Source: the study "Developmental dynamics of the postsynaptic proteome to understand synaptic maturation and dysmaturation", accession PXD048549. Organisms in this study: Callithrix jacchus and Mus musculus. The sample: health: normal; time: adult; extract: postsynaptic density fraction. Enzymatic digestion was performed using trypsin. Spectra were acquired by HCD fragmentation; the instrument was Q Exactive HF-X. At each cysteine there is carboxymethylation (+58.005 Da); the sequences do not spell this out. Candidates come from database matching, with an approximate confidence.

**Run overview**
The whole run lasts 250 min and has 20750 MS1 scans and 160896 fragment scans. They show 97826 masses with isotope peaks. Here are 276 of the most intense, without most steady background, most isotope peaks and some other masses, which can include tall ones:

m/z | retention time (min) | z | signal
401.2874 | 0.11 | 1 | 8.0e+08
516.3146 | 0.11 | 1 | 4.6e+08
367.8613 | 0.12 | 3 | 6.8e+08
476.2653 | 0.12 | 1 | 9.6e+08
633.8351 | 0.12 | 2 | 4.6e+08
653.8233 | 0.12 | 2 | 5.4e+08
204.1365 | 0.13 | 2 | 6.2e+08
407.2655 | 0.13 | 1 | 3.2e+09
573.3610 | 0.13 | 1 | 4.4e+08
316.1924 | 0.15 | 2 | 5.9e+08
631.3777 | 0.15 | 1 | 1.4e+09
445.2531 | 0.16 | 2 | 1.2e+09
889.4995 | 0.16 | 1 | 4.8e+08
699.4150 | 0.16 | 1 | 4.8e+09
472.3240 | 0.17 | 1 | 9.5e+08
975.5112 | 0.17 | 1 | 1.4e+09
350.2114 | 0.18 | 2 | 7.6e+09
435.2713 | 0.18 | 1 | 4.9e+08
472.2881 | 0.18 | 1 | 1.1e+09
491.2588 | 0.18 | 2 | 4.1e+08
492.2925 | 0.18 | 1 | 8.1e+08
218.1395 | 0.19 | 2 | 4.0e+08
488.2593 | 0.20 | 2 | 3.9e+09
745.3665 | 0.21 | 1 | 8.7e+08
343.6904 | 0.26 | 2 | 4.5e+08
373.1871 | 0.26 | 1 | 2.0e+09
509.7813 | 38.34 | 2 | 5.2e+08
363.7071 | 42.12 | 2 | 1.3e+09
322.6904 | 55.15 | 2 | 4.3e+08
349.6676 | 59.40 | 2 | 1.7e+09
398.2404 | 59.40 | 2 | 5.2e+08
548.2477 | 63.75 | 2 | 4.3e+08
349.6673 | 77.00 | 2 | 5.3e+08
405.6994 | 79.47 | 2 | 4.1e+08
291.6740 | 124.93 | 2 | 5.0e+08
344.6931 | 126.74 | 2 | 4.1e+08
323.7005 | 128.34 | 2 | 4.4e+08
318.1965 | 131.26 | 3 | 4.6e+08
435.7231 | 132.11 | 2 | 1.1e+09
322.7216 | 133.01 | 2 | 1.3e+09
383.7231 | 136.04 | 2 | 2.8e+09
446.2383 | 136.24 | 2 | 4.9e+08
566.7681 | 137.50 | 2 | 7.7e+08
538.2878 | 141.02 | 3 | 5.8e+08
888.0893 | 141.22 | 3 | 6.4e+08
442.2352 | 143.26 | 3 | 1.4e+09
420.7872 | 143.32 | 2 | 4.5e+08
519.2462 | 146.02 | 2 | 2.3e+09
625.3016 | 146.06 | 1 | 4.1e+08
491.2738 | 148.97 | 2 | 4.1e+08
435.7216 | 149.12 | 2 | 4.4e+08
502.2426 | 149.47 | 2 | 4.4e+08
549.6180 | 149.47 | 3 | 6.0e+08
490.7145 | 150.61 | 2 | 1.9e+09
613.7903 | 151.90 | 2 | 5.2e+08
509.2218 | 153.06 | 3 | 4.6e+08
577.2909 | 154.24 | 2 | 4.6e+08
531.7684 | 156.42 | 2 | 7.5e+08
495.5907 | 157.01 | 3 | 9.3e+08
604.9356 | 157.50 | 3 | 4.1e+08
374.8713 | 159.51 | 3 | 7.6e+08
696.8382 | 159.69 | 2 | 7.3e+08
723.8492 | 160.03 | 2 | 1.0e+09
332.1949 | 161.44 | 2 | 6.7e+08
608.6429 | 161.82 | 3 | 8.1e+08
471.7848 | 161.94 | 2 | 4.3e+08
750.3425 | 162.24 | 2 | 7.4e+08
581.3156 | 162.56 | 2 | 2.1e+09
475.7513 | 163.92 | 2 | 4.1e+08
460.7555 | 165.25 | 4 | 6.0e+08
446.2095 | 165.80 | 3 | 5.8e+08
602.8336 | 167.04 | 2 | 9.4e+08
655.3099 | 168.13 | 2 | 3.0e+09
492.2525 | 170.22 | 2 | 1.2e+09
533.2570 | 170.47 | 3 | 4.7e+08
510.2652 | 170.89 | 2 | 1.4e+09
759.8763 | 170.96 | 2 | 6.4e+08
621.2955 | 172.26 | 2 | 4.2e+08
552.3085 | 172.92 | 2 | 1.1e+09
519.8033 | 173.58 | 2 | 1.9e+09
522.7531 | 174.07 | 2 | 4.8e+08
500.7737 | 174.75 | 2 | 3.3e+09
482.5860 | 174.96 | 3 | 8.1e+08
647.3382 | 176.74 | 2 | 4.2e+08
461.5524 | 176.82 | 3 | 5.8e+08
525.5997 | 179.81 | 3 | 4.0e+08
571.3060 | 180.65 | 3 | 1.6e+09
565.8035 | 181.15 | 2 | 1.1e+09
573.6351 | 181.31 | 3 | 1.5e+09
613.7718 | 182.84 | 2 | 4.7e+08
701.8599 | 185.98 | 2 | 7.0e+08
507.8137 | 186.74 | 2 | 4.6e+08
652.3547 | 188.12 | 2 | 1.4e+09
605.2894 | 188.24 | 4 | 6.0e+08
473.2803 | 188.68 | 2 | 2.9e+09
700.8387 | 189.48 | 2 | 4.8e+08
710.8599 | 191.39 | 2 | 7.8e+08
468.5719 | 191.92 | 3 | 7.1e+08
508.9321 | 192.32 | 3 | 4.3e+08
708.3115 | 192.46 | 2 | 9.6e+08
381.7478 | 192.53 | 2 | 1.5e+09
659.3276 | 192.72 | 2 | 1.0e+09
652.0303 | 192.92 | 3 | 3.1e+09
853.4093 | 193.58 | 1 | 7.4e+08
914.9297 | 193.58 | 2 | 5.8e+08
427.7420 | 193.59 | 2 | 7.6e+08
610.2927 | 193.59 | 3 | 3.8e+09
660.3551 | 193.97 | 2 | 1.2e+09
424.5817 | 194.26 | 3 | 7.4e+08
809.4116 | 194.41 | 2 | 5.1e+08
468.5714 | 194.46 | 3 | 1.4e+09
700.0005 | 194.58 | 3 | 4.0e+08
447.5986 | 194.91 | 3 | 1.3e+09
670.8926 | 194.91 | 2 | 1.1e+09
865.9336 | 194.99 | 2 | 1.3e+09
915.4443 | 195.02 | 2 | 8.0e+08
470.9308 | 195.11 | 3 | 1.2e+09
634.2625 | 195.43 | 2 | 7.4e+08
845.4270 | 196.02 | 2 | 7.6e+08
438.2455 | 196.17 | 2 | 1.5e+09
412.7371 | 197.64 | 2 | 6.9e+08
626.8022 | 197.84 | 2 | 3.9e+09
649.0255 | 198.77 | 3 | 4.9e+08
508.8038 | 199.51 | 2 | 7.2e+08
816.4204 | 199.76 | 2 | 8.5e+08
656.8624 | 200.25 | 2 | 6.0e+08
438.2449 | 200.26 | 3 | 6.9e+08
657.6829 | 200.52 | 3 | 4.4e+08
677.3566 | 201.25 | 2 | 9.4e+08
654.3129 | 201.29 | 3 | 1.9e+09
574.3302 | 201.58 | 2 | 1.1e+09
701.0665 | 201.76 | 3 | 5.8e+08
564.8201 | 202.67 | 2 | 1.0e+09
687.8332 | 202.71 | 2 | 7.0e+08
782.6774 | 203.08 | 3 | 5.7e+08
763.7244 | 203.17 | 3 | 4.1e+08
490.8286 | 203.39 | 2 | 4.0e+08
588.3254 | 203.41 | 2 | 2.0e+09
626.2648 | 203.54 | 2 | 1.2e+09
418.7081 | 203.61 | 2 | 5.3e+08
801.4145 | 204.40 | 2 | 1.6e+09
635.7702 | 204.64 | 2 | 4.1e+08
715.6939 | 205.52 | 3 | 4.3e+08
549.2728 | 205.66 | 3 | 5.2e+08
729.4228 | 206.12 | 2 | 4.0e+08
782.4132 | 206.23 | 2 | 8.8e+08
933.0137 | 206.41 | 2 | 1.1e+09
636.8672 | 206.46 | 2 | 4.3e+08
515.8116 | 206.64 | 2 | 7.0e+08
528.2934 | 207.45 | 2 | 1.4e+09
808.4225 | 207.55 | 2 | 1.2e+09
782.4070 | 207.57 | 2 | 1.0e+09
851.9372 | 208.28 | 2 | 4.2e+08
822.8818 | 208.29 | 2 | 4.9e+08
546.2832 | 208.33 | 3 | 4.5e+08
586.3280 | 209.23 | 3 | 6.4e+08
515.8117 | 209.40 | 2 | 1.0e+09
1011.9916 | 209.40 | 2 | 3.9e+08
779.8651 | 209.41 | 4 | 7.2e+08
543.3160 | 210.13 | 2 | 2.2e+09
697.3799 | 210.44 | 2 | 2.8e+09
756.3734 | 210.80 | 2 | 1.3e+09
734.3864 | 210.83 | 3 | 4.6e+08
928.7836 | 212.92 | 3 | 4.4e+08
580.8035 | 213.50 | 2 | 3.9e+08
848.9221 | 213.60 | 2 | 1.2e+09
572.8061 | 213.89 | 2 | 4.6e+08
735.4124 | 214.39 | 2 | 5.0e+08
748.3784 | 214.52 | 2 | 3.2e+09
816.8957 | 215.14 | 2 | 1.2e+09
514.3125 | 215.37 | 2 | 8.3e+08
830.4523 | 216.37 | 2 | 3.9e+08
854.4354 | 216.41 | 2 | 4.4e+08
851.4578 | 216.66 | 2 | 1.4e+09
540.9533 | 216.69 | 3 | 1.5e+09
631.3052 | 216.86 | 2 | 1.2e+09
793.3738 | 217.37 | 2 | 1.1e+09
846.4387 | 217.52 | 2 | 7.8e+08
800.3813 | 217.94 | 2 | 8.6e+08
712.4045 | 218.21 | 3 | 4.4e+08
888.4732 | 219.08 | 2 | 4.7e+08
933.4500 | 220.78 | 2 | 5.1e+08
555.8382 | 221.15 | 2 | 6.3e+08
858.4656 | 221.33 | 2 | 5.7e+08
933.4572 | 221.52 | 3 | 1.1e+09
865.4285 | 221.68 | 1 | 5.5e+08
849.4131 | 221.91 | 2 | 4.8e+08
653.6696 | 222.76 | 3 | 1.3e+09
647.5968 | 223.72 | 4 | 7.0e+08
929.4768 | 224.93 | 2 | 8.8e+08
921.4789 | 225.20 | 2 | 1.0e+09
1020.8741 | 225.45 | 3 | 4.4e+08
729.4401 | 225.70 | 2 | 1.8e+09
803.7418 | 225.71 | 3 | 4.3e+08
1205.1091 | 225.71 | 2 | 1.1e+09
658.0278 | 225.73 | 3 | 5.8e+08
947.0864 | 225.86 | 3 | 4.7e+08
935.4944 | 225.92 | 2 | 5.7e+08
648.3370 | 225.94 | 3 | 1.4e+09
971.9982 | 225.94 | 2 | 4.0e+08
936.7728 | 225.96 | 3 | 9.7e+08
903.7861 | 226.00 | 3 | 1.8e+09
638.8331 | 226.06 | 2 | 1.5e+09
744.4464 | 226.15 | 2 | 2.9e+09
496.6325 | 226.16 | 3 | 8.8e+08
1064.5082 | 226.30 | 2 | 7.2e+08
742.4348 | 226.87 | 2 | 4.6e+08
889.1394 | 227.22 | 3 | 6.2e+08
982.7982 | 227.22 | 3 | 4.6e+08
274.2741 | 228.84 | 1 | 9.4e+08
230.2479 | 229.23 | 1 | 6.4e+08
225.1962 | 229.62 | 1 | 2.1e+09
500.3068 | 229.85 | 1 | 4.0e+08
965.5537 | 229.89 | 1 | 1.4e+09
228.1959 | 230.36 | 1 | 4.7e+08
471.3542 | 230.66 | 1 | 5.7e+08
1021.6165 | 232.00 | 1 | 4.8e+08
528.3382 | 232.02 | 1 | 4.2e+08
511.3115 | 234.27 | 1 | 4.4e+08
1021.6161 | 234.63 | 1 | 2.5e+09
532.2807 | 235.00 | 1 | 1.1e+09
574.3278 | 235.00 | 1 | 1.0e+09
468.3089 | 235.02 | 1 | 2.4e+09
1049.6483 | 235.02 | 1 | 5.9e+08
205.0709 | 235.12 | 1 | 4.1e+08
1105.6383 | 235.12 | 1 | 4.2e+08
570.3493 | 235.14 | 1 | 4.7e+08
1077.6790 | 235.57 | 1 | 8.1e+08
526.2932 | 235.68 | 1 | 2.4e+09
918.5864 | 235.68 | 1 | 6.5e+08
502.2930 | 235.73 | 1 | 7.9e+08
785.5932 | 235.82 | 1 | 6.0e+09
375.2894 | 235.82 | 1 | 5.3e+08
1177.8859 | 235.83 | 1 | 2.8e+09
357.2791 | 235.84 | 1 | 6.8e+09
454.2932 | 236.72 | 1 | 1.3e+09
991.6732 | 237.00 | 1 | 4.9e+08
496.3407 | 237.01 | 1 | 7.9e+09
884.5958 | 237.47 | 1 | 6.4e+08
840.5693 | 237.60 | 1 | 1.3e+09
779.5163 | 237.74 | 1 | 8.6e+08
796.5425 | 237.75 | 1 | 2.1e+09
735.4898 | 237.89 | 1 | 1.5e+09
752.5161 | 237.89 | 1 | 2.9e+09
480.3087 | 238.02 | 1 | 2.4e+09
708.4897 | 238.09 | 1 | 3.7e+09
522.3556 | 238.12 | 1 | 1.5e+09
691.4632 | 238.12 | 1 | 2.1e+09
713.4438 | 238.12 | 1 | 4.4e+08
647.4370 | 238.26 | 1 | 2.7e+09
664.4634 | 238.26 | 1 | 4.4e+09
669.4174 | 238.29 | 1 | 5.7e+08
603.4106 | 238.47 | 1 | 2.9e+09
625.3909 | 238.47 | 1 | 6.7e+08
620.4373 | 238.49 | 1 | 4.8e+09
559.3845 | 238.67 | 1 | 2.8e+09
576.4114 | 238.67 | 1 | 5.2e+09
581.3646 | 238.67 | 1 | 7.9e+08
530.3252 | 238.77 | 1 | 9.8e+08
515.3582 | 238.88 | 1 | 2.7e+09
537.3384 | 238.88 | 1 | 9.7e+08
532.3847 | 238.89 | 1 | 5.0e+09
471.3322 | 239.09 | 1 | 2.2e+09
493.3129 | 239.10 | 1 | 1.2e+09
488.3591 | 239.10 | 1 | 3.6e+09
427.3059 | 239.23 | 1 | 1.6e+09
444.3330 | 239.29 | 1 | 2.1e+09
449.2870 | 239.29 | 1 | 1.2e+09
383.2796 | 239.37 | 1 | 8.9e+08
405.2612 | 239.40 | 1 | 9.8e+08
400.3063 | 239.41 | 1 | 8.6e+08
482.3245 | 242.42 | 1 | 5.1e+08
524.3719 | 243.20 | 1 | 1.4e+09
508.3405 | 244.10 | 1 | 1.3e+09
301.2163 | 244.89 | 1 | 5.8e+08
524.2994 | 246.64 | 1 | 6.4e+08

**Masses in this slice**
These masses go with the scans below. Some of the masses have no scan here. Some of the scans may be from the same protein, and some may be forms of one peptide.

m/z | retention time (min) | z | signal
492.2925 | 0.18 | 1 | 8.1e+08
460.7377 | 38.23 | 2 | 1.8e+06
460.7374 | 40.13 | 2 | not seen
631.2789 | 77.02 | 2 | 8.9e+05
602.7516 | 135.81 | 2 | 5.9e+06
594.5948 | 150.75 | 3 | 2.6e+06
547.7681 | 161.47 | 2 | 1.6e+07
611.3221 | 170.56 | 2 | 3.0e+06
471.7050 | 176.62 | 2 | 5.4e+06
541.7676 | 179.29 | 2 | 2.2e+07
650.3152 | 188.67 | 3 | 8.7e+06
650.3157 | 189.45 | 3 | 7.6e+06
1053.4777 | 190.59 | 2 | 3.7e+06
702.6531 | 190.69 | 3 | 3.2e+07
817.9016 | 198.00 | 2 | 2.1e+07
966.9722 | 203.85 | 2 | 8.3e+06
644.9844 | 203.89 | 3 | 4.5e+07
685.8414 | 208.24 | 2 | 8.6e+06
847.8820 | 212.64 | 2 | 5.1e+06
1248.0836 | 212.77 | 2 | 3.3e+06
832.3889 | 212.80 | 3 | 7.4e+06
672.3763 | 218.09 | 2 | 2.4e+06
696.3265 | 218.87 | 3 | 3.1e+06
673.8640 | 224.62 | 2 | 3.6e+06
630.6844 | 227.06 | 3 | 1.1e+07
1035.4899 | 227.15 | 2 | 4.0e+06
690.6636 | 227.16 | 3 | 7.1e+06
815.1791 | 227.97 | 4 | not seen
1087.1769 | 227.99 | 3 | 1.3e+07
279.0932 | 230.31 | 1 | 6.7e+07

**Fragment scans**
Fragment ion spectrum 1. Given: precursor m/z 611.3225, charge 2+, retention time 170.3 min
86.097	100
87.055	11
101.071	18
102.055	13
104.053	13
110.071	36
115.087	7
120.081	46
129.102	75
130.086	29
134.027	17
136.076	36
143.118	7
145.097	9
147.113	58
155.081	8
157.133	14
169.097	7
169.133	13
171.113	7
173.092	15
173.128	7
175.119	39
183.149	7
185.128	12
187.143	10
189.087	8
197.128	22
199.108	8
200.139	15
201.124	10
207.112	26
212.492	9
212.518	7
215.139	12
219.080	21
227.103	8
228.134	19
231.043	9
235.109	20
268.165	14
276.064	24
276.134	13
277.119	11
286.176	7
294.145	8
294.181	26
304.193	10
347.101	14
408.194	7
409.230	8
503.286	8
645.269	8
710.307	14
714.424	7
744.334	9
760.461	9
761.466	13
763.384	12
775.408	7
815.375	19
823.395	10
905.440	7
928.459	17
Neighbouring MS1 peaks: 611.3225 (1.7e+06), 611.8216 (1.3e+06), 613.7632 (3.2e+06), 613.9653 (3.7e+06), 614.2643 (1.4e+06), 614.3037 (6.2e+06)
What each peak is: y1 (147.11); y2 (294.18); y6 (714.42); y9^2+ (503.29); b6 (645.27); b7 (744.33); b8 (815.38); b8^2+ (408.19); b9 (928.46); y1-H2O (129.10); y1-NH3 (130.09); a2 (189.09); imm(L/I) (86.10); imm(E) (102.06); imm(H) (110.07); imm(F) (120.08)
Likeliest peptide: SEGPHHVALFK (high)
Protein: Dynamin-like GTPase OPA1, mitochondrial (OPA1, U3E780)

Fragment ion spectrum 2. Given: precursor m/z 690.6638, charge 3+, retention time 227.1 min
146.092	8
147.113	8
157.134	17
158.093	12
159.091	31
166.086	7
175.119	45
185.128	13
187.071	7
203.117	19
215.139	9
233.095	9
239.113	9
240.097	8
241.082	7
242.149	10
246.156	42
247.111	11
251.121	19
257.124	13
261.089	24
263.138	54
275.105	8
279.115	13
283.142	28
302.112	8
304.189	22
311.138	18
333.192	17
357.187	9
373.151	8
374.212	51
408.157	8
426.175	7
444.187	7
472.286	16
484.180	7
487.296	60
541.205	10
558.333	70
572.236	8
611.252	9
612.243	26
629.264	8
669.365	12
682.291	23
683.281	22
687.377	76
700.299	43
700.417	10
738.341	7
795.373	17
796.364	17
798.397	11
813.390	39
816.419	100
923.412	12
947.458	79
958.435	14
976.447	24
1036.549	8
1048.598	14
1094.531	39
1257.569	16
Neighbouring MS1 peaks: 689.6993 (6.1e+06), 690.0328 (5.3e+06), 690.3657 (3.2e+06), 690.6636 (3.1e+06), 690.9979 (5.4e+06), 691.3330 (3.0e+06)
What each peak is: y1 (175.12); y2 (246.16); y3 (374.21); y4 (487.30); y5 (558.33); y6 (687.38); y7 (816.42); y8 (947.46); y9 (1094.53); b2 (257.12); b5 (629.26); b6 (700.30); b7 (813.39); b8 (976.45); y1-NH3 (158.09); y3-NH3 (357.19); y6-H2O (669.37); y7-H2O (798.40); b2-H2O (239.11); b2-NH3 (240.10); b3-NH3 (426.18); b4-NH3 (541.21); b5-H2O (611.25); b5-NH3 (612.24); b6-H2O (682.29); b6-NH3 (683.28); b7-H2O (795.37); b7-NH3 (796.36); b8-H2O (958.44); AI-CO internal (157.13); AI internal (185.13); DA internal (187.07); ME-CO internal (233.10); LQ internal (242.15); FM-CO internal (251.12); ME internal (261.09); FM internal (279.12); YF-CO internal (283.14); WD internal (302.11); YF internal (311.14); WDA internal (373.15); FME internal (408.16); WDAA internal (444.19); imm(W) (159.09)
Likeliest peptide: QQWDAAIYFMEEALQAR (high)
Protein: Dynamin-like GTPase OPA1, mitochondrial (OPA1, U3E780)

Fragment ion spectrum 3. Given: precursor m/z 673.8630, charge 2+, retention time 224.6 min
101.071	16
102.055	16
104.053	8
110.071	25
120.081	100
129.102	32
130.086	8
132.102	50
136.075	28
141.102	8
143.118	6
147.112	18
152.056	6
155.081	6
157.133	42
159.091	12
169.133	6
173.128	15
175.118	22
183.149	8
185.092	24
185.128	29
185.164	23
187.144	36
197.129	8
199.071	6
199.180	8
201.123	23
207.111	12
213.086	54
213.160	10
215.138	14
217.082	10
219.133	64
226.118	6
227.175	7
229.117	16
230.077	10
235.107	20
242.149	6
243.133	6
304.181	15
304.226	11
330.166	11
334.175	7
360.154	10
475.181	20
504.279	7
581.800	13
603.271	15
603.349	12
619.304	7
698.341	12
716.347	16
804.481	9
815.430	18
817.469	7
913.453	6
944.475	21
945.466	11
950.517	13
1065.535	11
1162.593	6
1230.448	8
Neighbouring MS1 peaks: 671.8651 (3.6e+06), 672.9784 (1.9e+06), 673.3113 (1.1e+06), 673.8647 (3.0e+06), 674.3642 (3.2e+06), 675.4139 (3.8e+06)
What each peak is: y1 (132.10); y2 (219.13); y8 (950.52); y9 (1065.54); y10 (1162.59); y10^2+ (581.80); b2 (185.13); y2-H2O (201.12); y3-H2O (330.17); a2 (157.13); PDF internal (360.15); PDFD internal (475.18); FDKI internal (504.28); PDFDK internal (603.27); imm(E) (102.06); imm(F) (120.08)
Likeliest peptide: LAPDFDKIVESL (medium)
Protein: Dynamin-like GTPase OPA1, mitochondrial (OPA1, U3E780), if the peptide is right

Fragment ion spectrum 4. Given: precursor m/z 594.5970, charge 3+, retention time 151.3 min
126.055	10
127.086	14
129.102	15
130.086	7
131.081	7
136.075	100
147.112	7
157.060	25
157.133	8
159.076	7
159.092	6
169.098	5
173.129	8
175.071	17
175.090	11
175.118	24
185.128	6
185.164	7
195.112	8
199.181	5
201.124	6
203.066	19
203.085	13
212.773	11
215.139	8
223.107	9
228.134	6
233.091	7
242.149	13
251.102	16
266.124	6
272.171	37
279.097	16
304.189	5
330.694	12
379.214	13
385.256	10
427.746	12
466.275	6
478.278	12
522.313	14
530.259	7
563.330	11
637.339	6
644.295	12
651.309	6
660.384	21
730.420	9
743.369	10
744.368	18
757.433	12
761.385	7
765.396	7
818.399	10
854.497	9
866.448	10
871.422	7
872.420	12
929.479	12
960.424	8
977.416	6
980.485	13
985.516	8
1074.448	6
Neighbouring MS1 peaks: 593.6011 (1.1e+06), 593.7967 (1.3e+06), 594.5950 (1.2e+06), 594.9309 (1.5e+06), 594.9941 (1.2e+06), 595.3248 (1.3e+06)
What each peak is: y1 (175.12); y2 (272.17); y3 (385.26); y4 (522.31); y5 (637.34); y6 (765.40); y7 (866.45); y8 (980.49); y11^2+ (651.31); b2 (203.07); a2 (175.07); imm(Y) (136.08)
Likeliest peptide: SDYDASYNTQDHLPR (high)
Protein: Dynamin-like GTPase OPA1, mitochondrial (OPA1, U3E780)

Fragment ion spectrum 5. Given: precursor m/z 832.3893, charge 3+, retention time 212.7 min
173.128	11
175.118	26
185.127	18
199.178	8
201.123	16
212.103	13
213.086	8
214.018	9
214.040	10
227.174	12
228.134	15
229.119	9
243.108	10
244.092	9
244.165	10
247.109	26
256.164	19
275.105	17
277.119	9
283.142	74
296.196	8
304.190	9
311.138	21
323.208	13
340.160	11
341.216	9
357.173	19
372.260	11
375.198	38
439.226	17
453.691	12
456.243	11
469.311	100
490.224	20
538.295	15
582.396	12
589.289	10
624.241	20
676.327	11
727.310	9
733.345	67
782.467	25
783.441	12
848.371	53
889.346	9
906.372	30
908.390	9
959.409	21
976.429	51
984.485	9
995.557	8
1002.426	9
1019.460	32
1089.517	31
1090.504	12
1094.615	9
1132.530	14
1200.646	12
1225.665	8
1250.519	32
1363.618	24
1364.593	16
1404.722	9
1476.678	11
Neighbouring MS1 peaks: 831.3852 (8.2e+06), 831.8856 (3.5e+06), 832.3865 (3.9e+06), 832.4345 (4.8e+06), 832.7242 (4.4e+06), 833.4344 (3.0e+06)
What each peak is: y1 (175.12); y3 (375.20); y4 (490.22); y5 (589.29); y6 (676.33); y7 (733.35); y8 (848.37); y9 (976.43); y10 (1089.52); y11 (1250.52); y12 (1363.62); y13 (1476.68); b5 (624.24); b8 (906.37); b9 (1019.46); b10 (1132.53); y9-NH3 (959.41); y18-H2O^2+ (984.49); b8-NH3 (889.35); b9-NH3 (1002.43); AI internal (185.13); NP internal (212.10); II internal (227.17); QN internal (243.11); QD internal (244.09); LC-CO internal (247.11); LC internal (275.11); QNP internal (340.16); IQD internal (357.17)
Likeliest peptide: AYM[+15.9949]QNPNAIILCIQDGSVDAER (high)
Protein: Dynamin-like GTPase OPA1, mitochondrial (OPA1, U3E780)

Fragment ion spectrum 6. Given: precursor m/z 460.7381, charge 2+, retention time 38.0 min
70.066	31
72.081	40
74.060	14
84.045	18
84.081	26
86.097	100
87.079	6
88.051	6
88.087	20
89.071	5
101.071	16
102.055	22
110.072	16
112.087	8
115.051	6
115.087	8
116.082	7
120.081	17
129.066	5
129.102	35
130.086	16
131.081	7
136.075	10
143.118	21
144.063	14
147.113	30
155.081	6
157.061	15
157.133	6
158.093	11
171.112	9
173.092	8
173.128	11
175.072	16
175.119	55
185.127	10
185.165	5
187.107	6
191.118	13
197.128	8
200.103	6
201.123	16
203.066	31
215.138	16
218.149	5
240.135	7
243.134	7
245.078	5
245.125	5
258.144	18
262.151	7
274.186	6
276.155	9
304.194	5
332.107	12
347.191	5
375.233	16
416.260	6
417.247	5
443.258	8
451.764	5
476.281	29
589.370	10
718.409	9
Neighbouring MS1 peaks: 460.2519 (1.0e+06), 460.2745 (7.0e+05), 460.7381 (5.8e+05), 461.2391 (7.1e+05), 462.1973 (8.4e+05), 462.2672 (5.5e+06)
What each peak is: y1 (175.12); y2 (274.19); y3 (375.23); y4 (476.28); y5 (589.37); y6 (718.41); b2 (203.07); b3 (332.11); y1-NH3 (158.09); a2 (175.07); imm(V) (72.08); imm(T) (74.06); imm(E-H2O) (84.05); imm(L/I) (86.10); imm(E) (102.06); imm(R-NH3) (112.09)
Likeliest peptide: SDEITTVR (high)
Protein: Dynamin-like GTPase OPA1, mitochondrial (OPA1, U3E780)

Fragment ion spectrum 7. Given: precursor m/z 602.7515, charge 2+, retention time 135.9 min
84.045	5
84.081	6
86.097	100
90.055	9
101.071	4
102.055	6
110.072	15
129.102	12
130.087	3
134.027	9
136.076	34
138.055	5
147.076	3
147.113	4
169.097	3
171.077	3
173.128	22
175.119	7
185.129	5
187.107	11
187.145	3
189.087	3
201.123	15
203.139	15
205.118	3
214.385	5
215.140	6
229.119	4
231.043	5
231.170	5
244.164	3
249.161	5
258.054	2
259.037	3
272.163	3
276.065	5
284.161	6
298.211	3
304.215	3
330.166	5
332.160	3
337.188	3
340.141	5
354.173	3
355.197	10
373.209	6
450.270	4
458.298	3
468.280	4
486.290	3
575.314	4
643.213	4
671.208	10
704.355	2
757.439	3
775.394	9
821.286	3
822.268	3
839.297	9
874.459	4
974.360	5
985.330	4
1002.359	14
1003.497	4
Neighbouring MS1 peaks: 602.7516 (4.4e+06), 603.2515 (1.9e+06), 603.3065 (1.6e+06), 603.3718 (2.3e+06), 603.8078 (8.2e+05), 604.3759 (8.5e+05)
What each peak is: y1 (90.06); y2 (203.14); b2 (276.07); b5 (671.21); b7 (839.30); b8 (1002.36); y2-H2O (185.13); b2-H2O (258.05); b2-NH3 (259.04); b7-H2O (821.29); b7-NH3 (822.27); b8-NH3 (985.33); a1 (134.03); a5 (643.21); a8 (974.36); PA internal (169.10); PAY internal (332.16); imm(E-H2O) (84.05); imm(L/I) (86.10); imm(E) (102.06); imm(H) (110.07); imm(Y) (136.08)
Likeliest peptide: CNEEHPAYLA (high)
Protein: Dynamin-like GTPase OPA1, mitochondrial (OPA1, U3E780)

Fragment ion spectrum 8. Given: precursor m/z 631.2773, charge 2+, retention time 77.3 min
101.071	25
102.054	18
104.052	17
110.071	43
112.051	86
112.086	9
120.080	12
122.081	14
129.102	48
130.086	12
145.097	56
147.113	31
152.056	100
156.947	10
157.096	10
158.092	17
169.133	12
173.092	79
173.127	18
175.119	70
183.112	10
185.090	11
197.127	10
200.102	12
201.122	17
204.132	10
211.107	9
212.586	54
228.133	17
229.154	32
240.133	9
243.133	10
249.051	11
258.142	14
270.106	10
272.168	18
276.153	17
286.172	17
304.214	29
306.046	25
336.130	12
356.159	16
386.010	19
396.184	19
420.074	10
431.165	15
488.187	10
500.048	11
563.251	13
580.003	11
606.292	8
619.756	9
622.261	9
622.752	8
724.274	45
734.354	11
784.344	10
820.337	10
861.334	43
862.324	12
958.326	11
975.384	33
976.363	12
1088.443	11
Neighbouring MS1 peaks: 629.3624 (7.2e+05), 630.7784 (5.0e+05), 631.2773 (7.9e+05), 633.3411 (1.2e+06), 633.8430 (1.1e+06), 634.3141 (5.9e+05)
What each peak is: y1 (175.12); y2 (336.13); y4 (563.25); y5 (724.27); y6 (861.33); y6^2+ (431.17); y7 (975.38); y7^2+ (488.19); y8 (1088.44); b2 (173.09); b3 (286.17); y1-NH3 (158.09); y7-NH3 (958.33); a2 (145.10); precursor-NH3^2+ (622.26); imm(H) (110.07); imm(R-NH3) (112.09)
Likeliest peptide: TALNHCNLCR selected as M+1 (high)
Protein: Dynamin-like GTPase OPA1, mitochondrial (OPA1, U3E780)

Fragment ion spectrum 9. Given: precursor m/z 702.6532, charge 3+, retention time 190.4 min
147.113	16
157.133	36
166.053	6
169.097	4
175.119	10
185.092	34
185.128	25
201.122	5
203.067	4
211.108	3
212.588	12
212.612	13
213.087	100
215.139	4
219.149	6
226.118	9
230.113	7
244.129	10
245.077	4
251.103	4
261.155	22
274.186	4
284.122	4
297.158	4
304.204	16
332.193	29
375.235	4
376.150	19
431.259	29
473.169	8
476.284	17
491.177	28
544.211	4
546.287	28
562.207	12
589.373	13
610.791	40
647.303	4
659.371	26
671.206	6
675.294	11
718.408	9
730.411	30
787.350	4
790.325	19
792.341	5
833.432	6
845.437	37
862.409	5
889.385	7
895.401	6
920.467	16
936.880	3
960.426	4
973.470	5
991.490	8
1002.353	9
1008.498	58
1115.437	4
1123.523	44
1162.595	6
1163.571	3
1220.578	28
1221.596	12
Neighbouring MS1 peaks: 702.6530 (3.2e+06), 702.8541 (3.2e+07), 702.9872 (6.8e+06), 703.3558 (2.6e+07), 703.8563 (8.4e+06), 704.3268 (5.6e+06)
Against scan 7, the neutral mass is about 901.45 Da heavier. Shared peaks include that scan's b5 and b8. Shifted by that mass: scan 7's y1 to 991.49 (y9 here).
What each peak is: y1 (175.12); y2 (274.19); y3 (375.24); y4 (476.28); y5 (589.37); y6 (718.41); y7 (833.43); y8 (920.47); y9 (991.49); b5 (671.21); b8 (1002.35); b9 (1115.44)
Likeliest peptide: CNEEHPAYLASDEITTVR (fairly high)
Protein: Dynamin-like GTPase OPA1, mitochondrial (OPA1, U3E780)
Probable second peptide in the scan: LAPDYDALDVANK (2+), giving y1 (147.11); b2 (185.13); y2 (261.16); y3 (332.19); y4 (431.26); y5 (546.29); y6 (659.37); b6 (675.29); y7 (730.41); y8 (845.44); y9 (1008.50); y10 (1123.52); y11 (1220.58)

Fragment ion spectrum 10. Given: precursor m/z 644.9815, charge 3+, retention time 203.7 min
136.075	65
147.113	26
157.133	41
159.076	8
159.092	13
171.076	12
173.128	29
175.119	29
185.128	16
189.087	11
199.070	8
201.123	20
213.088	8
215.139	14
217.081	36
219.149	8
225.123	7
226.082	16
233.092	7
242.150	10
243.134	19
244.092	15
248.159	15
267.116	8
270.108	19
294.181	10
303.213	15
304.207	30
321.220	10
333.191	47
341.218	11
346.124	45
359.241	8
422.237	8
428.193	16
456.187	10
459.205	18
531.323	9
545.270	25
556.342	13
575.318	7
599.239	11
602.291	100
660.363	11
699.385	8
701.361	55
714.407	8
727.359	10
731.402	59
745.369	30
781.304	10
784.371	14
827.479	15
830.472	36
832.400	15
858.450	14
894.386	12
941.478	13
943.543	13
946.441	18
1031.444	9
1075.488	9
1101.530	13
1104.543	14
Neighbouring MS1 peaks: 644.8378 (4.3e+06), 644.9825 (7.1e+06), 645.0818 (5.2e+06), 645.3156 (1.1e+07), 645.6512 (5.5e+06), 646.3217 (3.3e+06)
What each peak is: y1 (147.11); y2 (333.19); y4 (545.27); y5 (602.29); y6 (701.36); y7 (832.40); y8 (946.44); y9 (1075.49); b7 (745.37); b8 (858.45); b10 (1101.53); b7-H2O (727.36); GPD internal (270.11); DTE internal (346.12); GPDW internal (456.19); imm(W) (159.09)
Likeliest peptide: LKDTESAIENMVGPDWK (high)
Protein: Dynamin-like GTPase OPA1, mitochondrial (OPA1, U3E780)
Probable second peptide in the scan: KKDALLSALSIQNYHLECNETK (4+), giving y2 (248.16); b5 (556.34); y6 (781.30); y7 (894.39); y8 (1031.44)

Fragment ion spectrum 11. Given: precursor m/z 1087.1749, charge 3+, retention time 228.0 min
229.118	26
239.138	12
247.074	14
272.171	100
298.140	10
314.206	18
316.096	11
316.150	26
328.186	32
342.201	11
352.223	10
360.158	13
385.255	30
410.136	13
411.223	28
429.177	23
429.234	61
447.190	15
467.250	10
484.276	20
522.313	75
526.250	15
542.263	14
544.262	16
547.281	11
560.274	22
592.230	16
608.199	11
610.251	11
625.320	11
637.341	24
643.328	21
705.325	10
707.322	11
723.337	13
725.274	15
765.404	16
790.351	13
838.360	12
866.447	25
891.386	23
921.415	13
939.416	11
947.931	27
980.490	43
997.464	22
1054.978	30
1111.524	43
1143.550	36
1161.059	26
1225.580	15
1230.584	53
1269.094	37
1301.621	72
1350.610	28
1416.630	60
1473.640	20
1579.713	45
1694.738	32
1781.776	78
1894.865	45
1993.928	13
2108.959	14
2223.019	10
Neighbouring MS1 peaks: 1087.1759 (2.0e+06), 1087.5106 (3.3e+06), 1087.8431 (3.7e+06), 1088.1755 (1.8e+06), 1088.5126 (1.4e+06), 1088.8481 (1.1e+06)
Against scan 4, the neutral mass is about 1477.73 Da heavier. The peaks in common include that scan's y2, y3, y4, y5, y6, y7 and y8.
What each peak is: y2 (272.17); y3 (385.26); y4 (522.31); y5 (637.34); y6 (765.40); y7 (866.45); y8 (980.49); y9 (1143.55); y10 (1230.58); y11 (1301.62); y13 (1579.71); y13^2+ (790.35); y14 (1694.74); y15 (1781.78); y15^2+ (891.39); y16 (1894.87); y16^2+ (947.93); y17 (1993.93); y17^2+ (997.46); y18 (2108.96); y18^2+ (1054.98); y19^2+ (1111.52); y20^2+ (1161.06); y21^2+ (1225.58); y22^2+ (1269.09); y23^2+ (1350.61); b3 (314.21); b4 (429.23); b5 (560.27); b6 (723.34); b8 (939.42); b4-H2O (411.22); b5-H2O (542.26); b6-H2O (705.33); ID internal (229.12); DM internal (247.07); SEV-H2O internal (298.14); SEV internal (316.15); VLD internal (328.19); LID internal (342.20); IDM internal (360.16); DMY internal (410.14)
Likeliest peptide: SLIDMYSEVLDVLSDYDASYNTQDHLPR (high)
Protein: Dynamin-like GTPase OPA1, mitochondrial (OPA1, U3E780)

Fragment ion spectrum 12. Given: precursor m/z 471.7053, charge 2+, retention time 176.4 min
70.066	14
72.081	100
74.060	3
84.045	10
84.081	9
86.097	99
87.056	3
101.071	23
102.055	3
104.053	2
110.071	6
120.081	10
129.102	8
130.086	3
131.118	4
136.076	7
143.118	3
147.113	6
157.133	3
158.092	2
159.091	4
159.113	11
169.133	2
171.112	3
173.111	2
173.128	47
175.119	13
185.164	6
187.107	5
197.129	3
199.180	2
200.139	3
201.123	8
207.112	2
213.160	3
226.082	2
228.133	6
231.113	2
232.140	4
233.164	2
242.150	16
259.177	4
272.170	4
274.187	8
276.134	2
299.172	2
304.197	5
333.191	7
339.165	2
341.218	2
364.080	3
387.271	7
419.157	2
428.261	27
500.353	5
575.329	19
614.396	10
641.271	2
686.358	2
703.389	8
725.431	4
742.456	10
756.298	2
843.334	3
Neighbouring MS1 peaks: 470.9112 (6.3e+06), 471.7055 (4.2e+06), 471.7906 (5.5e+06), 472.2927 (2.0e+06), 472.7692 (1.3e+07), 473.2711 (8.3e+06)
What each peak is: y1 (147.11); y2 (333.19); y4 (641.27); y5 (756.30); y6 (843.33); b2 (187.11); y1-H2O (129.10); y1-NH3 (130.09); a2 (159.11); SDC internal (364.08); imm(V) (72.08); imm(K-NH3) (84.08); imm(F) (120.08); imm(W) (159.09)
Likeliest peptide: VSDCFWK (medium)
Protein: Dynamin-like GTPase OPA1, mitochondrial (OPA1, U3E780), if the peptide is right

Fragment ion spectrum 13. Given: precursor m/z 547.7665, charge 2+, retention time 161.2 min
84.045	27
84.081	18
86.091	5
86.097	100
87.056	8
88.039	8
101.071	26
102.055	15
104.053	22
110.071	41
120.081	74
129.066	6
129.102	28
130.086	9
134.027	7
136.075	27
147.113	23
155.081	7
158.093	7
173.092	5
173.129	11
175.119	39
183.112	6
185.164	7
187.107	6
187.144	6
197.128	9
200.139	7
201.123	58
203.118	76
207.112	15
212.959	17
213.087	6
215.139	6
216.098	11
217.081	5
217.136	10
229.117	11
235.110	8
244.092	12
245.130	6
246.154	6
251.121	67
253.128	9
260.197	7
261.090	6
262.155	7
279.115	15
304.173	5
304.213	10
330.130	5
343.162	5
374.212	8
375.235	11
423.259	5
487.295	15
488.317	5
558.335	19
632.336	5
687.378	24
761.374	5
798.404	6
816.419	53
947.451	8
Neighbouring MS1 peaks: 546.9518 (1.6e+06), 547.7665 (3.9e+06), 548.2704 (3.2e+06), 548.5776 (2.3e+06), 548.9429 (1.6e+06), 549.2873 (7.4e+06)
Relative to scan 2, this peptide measures about 975.45 Da lighter. The peaks in common include that scan's y1, y2, y3, y4, y5, y6, y7 and y8.
What each peak is: y1 (175.12); y2 (246.15); y3 (374.21); y4 (487.30); y5 (558.34); y6 (687.38); y7 (816.42); y8 (947.45); b2 (279.12); y1-NH3 (158.09); y7-H2O (798.40); a2 (251.12); ME internal (261.09); EEA internal (330.13); imm(E-H2O) (84.05); imm(L/I) (86.10); imm(Q) (101.07); imm(E) (102.06); imm(M) (104.05); imm(F) (120.08)
Likeliest peptide: FMEEALQAR (high)
Protein: Dynamin-like GTPase OPA1, mitochondrial (OPA1, U3E780)

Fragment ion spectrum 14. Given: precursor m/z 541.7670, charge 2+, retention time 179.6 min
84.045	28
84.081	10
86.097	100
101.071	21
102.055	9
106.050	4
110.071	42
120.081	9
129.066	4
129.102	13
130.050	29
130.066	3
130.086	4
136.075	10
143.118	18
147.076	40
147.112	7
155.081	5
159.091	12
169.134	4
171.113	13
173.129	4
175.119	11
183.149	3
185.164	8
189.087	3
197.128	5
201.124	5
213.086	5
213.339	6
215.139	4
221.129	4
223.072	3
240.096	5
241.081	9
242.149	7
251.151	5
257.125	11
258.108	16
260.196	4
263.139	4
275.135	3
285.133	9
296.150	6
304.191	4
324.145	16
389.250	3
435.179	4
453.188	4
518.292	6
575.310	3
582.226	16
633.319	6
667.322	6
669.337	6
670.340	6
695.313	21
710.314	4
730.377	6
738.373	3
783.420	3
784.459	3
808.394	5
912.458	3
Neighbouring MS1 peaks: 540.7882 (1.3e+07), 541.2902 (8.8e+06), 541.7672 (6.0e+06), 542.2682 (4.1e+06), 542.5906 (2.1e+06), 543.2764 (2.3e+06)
What each peak is: y1 (147.08); y2 (275.14); b2 (324.15); b3 (453.19); b4 (582.23); b5 (695.31); b6 (808.39); y1-H2O (129.07); y1-NH3 (130.05); y2-H2O (257.13); y2-NH3 (258.11); b3-H2O (435.18); a2 (296.15); a5 (667.32); LQ internal (242.15); imm(E-H2O) (84.05); imm(L/I) (86.10); imm(Q) (101.07); imm(E) (102.06); imm(H) (110.07); imm(W) (159.09)
Likeliest peptide: HWEEILQQ (high)
Protein: Dynamin-like GTPase OPA1, mitochondrial (OPA1, U3E780)

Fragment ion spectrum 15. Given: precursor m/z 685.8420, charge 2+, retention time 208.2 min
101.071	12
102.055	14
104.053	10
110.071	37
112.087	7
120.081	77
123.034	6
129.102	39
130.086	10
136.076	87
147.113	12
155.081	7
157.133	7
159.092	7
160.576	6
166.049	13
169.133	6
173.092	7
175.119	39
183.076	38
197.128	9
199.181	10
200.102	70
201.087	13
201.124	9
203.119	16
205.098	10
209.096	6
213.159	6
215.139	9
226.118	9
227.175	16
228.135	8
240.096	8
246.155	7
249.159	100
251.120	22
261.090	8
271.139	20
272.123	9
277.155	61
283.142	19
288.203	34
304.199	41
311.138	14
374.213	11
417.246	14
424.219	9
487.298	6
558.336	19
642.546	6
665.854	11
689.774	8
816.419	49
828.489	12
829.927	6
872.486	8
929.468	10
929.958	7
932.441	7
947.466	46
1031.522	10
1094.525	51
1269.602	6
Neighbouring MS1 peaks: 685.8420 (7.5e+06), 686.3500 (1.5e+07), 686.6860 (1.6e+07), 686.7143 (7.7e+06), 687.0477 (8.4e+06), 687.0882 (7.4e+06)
Compared with scan 13, this peptide measures about 276.15 Da heavier. Recurring here: scan 13's y1, y2, y3, y4, y5, y7 and y8.
What each peak is: y1 (175.12); y2 (246.16); y3 (374.21); y4 (487.30); y5 (558.34); y7 (816.42); y8 (947.47); y9 (1094.53); b2 (277.16); b3 (424.22); a2 (249.16); EA-CO internal (173.09); EA-H2O internal (183.08); QA internal (200.10); EA internal (201.09); ME internal (261.09); YF-CO internal (283.14); YF internal (311.14); imm(Q) (101.07); imm(E) (102.06); imm(M) (104.05); imm(R-NH3) (112.09); imm(F) (120.08); imm(Y) (136.08)
Likeliest peptide: IYFMEEALQAR (high)
Protein: Dynamin-like GTPase OPA1, mitochondrial (OPA1, U3E780)

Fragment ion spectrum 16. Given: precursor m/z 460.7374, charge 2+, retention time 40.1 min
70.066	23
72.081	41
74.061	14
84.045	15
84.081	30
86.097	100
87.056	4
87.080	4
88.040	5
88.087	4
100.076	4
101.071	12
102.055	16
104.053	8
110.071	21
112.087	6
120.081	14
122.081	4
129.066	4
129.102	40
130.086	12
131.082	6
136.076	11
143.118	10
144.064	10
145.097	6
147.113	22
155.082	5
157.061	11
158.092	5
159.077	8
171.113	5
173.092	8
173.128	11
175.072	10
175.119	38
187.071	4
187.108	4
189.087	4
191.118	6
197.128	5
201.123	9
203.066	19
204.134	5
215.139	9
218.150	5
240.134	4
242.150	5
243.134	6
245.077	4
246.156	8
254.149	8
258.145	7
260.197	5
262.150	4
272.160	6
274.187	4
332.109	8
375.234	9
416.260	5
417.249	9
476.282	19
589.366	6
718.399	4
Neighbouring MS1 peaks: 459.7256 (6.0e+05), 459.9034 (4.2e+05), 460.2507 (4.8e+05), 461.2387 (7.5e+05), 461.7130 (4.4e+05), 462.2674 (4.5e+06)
The same precursor as scan 6, but 2 min later. The peaks in common include that scan's b2, b3, y1, y2, y3, y4 and y5.
What each peak is: y1 (175.12); y2 (274.19); y3 (375.23); y4 (476.28); y5 (589.37); b2 (203.07); b3 (332.11); y1-NH3 (158.09); a2 (175.07); imm(V) (72.08); imm(T) (74.06); imm(E-H2O) (84.05); imm(L/I) (86.10); imm(D) (88.04); imm(E) (102.06); imm(R-NH3) (112.09)
Likeliest peptide: SDEITTVR (high)
Protein: Dynamin-like GTPase OPA1, mitochondrial (OPA1, U3E780)

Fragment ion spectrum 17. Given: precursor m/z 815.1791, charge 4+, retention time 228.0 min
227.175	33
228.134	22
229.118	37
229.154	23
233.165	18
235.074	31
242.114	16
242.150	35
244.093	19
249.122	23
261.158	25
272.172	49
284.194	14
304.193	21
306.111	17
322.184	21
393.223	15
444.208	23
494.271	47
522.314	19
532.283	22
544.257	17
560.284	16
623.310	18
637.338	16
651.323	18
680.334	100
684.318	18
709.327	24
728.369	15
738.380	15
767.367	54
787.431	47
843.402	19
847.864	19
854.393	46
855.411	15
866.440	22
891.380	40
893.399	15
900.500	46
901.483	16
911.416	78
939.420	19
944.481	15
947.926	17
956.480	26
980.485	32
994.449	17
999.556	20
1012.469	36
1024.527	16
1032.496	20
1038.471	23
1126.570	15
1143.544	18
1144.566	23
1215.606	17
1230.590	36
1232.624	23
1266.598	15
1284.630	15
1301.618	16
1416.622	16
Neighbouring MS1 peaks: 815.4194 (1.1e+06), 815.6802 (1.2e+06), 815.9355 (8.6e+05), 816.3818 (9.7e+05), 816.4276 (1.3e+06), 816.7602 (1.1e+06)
What each peak is: y2 (322.18); y3 (393.22); y4 (494.27); y5 (623.31); y6 (680.33); y7 (767.37); y8 (854.39); y9 (911.42); y10 (1012.47); b8 (900.50); b9 (999.56); b11 (1215.61); y9-H2O (893.40); y10-H2O (994.45); y18-H2O^2+ (956.48)
Likeliest peptide: LAPDFDKIVESLSLLKDLFTTGSSGETAFR (fairly high)
Protein: Dynamin-like GTPase OPA1, mitochondrial (OPA1, U3E780)

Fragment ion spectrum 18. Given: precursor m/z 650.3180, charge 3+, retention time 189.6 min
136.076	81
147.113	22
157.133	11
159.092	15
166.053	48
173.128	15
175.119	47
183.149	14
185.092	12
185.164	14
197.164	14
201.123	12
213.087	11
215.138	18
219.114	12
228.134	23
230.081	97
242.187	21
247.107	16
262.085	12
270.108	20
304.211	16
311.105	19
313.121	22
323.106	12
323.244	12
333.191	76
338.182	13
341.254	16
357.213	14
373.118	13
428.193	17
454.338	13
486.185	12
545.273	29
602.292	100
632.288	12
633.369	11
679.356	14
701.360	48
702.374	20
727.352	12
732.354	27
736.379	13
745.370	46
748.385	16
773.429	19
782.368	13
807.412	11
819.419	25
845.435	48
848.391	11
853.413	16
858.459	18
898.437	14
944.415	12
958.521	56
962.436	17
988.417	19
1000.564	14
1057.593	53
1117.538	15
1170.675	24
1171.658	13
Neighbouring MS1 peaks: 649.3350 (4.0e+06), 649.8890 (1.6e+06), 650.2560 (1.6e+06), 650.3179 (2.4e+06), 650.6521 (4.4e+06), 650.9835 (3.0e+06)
Compared with scan 10, the neutral mass is about 16.01 Da heavier. Shared peaks include that scan's b7, b8, y1, y2, y4, y5 and y6. Moved by the same mass: scan 10's y7 to 848.39, y8 to 962.44.
What each peak is: y1 (147.11); y2 (333.19); y4 (545.27); y5 (602.29); y6 (701.36); y7 (848.39); y8 (962.44); b2 (242.19); b3 (357.21); b7 (745.37); b8 (858.46); y8-CH4SO (898.44); y8-H2O (944.42); b7-H2O (727.35); GPD internal (270.11); imm(W) (159.09)
Likeliest peptide: LKDTESAIENM[+15.9949]VGPDWK (high)
Protein: Dynamin-like GTPase OPA1, mitochondrial (OPA1, U3E780)
Probable second peptide in the scan: KLVILEGELER (2+), giving y1 (175.12); b3 (341.25); b4 (454.34); y6 (732.35); y7 (845.44); y8 (958.52); y9 (1057.59); y10 (1170.68)

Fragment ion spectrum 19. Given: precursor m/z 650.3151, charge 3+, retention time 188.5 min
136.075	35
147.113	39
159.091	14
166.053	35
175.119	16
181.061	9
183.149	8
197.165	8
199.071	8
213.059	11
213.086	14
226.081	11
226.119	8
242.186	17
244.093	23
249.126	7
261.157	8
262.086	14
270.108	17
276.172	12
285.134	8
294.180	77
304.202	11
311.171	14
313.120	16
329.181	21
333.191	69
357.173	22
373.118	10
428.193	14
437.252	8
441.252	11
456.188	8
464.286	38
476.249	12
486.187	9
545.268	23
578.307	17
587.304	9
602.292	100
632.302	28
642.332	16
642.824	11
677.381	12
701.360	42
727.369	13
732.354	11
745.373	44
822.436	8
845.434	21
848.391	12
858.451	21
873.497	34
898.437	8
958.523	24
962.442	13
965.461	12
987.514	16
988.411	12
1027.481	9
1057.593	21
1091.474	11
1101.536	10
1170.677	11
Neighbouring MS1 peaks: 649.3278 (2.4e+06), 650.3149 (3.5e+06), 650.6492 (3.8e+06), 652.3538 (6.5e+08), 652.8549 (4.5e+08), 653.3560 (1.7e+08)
Same precursor as scan 18. The peaks in common include scan 18's b8, y1, y2, y4, y5, y6, y7 and y8.
What each peak is: y1 (147.11); y2 (333.19); y4 (545.27); y5 (602.29); y6 (701.36); y7 (848.39); y8 (962.44); y9 (1091.47); b2 (242.19); b5 (587.30); b7 (745.37); b8 (858.45); b9 (987.51); b10 (1101.54); y8-CH4SO (898.44); y9-CH4SO (1027.48); b7-H2O (727.37); GPD internal (270.11); IEN internal (357.17); GPDW internal (456.19); imm(W) (159.09)
Likeliest peptide: LKDTESAIENM[+15.9949]VGPDWK (high)
Protein: Dynamin-like GTPase OPA1, mitochondrial (OPA1, U3E780)

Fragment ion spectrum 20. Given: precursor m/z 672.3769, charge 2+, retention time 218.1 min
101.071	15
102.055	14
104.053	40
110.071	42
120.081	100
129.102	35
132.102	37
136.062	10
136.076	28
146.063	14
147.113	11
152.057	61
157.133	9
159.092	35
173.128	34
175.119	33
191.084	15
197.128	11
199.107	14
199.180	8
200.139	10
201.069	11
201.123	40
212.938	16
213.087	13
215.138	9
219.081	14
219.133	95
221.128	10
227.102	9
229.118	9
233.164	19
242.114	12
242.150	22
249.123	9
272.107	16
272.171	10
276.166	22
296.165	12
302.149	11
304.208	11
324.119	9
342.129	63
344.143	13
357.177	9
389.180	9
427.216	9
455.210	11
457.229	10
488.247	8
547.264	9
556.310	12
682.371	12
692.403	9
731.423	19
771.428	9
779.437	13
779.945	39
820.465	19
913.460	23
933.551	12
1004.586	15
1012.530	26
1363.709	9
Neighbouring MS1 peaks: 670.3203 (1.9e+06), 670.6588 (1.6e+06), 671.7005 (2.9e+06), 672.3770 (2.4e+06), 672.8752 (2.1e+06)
What each peak is: y1 (132.10); y2 (219.13); b2 (200.14); b5 (556.31); b8 (913.46); b9 (1012.53); y2-H2O (201.12); imm(E) (102.06)
Likeliest peptide: AKNEILDEVISL (high)
Protein: Dynamin-like GTPase OPA1, mitochondrial (OPA1, U3E780)

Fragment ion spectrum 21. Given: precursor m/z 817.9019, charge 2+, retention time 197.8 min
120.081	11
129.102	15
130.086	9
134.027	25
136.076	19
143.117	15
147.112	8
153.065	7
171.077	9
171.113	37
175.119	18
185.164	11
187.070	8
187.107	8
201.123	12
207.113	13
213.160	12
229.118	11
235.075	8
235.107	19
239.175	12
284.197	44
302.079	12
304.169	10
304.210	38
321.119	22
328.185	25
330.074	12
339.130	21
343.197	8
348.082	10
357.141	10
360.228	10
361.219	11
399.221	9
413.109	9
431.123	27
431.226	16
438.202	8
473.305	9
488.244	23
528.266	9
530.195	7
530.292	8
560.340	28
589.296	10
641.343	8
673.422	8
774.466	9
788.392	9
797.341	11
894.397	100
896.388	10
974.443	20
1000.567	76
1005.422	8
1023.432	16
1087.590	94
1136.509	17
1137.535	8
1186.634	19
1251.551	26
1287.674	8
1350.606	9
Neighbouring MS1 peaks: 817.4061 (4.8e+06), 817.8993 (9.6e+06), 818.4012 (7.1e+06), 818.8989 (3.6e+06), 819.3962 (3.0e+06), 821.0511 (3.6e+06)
What each peak is: y1 (147.11); y3 (360.23); y4 (473.31); y5 (560.34); y6 (673.42); y7 (774.47); y9 (1000.57); y10 (1087.59); b2 (187.07); b3 (348.08); y1-H2O (129.10); y1-NH3 (130.09); y3-NH3 (343.20); b3-H2O (330.07); b4-H2O (431.12); b5-H2O (530.20); PETIS internal (528.27); PETISL internal (641.34)
Likeliest peptide: EGCTVSPETISLNVK (high)
Protein: Dynamin-like GTPase OPA1, mitochondrial (OPA1, U3E780)

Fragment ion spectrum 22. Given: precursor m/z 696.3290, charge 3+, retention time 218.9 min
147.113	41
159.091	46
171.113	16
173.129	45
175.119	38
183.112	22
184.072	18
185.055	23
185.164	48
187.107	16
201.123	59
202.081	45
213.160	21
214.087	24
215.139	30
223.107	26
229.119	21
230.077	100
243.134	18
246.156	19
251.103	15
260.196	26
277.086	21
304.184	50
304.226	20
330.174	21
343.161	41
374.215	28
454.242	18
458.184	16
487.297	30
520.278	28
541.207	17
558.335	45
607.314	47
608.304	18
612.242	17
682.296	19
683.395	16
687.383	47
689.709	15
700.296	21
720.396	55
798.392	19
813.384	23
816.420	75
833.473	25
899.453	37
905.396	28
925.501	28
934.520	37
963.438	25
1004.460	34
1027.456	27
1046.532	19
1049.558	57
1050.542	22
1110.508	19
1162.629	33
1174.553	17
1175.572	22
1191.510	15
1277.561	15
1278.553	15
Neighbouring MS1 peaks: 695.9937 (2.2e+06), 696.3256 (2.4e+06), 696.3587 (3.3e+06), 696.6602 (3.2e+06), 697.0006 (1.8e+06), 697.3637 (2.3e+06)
What each peak is: y1 (175.12); y2 (246.16); y3 (374.22); y4 (487.30); y5 (558.34); y6 (687.38); y7 (816.42); y8 (963.44); y9 (1110.51); b6 (700.30); b7 (813.38); y8-CH4SO (899.45); b4-NH3 (541.21); b5-NH3 (612.24); b6-H2O (682.30); imm(W) (159.09)
Likeliest peptide: QQWDAAIYFM[+15.9949]EEALQAR selected as M+1 (high)
Protein: Dynamin-like GTPase OPA1, mitochondrial (OPA1, U3E780)

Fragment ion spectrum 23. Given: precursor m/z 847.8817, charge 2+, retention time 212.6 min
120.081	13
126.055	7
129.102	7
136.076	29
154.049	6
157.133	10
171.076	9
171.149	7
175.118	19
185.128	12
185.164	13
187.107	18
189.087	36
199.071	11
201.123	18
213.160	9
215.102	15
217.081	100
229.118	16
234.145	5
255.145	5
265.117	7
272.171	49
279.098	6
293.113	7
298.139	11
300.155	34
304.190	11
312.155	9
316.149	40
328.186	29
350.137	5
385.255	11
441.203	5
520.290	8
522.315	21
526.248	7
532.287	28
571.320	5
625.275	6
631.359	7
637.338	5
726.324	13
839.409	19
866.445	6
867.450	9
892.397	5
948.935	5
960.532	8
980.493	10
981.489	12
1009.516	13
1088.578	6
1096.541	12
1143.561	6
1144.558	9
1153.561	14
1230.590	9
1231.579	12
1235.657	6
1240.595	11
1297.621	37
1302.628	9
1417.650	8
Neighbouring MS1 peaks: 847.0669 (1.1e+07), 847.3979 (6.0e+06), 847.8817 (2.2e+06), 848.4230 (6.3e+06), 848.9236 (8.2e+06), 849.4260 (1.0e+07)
Relative to scan 4, this peptide measures about 87.02 Da lighter. Recurring here: that scan's y1, y2, y3, y4, y5, y7 and y8.
What each peak is: y1 (175.12); y2 (272.17); y3 (385.26); y4 (522.32); y5 (637.34); y7 (866.45); y8 (980.49); y9 (1143.56); y10 (1230.59); b2 (279.10); y2-NH3 (255.15); imm(Y) (136.08); y8 isotope (981.49)
Likeliest peptide: DYDASYNTQDHLPR (fairly high)
Protein: Dynamin-like GTPase OPA1, mitochondrial (OPA1, U3E780)

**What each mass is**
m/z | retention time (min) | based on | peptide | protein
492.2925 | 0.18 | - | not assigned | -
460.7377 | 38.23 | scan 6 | SDEITTVR | OPA1
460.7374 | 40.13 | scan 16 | SDEITTVR | OPA1
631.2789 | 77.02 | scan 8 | TALNHCNLCR selected as M+1 | OPA1
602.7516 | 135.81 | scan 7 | CNEEHPAYLA | OPA1
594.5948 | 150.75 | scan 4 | SDYDASYNTQDHLPR | OPA1
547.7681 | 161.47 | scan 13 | FMEEALQAR | OPA1
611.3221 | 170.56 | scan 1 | SEGPHHVALFK | OPA1
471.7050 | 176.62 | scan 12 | VSDCFWK (uncertain) | OPA1, if the peptide is right
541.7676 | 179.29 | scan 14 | HWEEILQQ | OPA1
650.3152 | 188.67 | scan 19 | LKDTESAIENM[+15.9949]VGPDWK | OPA1
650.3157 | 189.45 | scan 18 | LKDTESAIENM[+15.9949]VGPDWK | OPA1
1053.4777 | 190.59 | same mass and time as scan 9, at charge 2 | CNEEHPAYLASDEITTVR | OPA1
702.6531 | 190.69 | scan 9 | CNEEHPAYLASDEITTVR | OPA1
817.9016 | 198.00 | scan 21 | EGCTVSPETISLNVK | OPA1
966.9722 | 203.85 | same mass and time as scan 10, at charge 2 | LKDTESAIENMVGPDWK | OPA1
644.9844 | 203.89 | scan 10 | LKDTESAIENMVGPDWK | OPA1
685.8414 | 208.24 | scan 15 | IYFMEEALQAR | OPA1
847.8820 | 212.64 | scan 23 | DYDASYNTQDHLPR | OPA1
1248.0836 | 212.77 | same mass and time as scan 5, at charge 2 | AYM[+15.9949]QNPNAIILCIQDGSVDAER | OPA1
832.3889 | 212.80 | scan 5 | AYM[+15.9949]QNPNAIILCIQDGSVDAER | OPA1
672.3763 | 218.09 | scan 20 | AKNEILDEVISL | OPA1
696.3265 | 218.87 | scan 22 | QQWDAAIYFM[+15.9949]EEALQAR selected as M+1 | OPA1
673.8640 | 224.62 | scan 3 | LAPDFDKIVESL (uncertain) | OPA1, if the peptide is right
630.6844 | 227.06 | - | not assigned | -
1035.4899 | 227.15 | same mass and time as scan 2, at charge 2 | QQWDAAIYFMEEALQAR | OPA1
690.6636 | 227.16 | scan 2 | QQWDAAIYFMEEALQAR | OPA1
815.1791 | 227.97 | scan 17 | LAPDFDKIVESLSLLKDLFTTGSSGETAFR | OPA1
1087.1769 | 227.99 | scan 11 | SLIDMYSEVLDVLSDYDASYNTQDHLPR | OPA1
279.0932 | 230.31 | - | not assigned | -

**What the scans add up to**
- Scans 1, 2, 4, 5, 6, 7, 8, 9, 10, 11, 13, 14, 15, 16, 17, 18, 19, 20, 21, 22 and 23: 17 peptides of Dynamin-like GTPase OPA1, mitochondrial (OPA1, U3E780). These scans cover residues 165-194, 300-327, 369-379, 410-424, 461-482, 634-645, 652-659, 776-809, 838-855 and 885-894 of its 997 residues. Scans 3 and 12 may belong here too.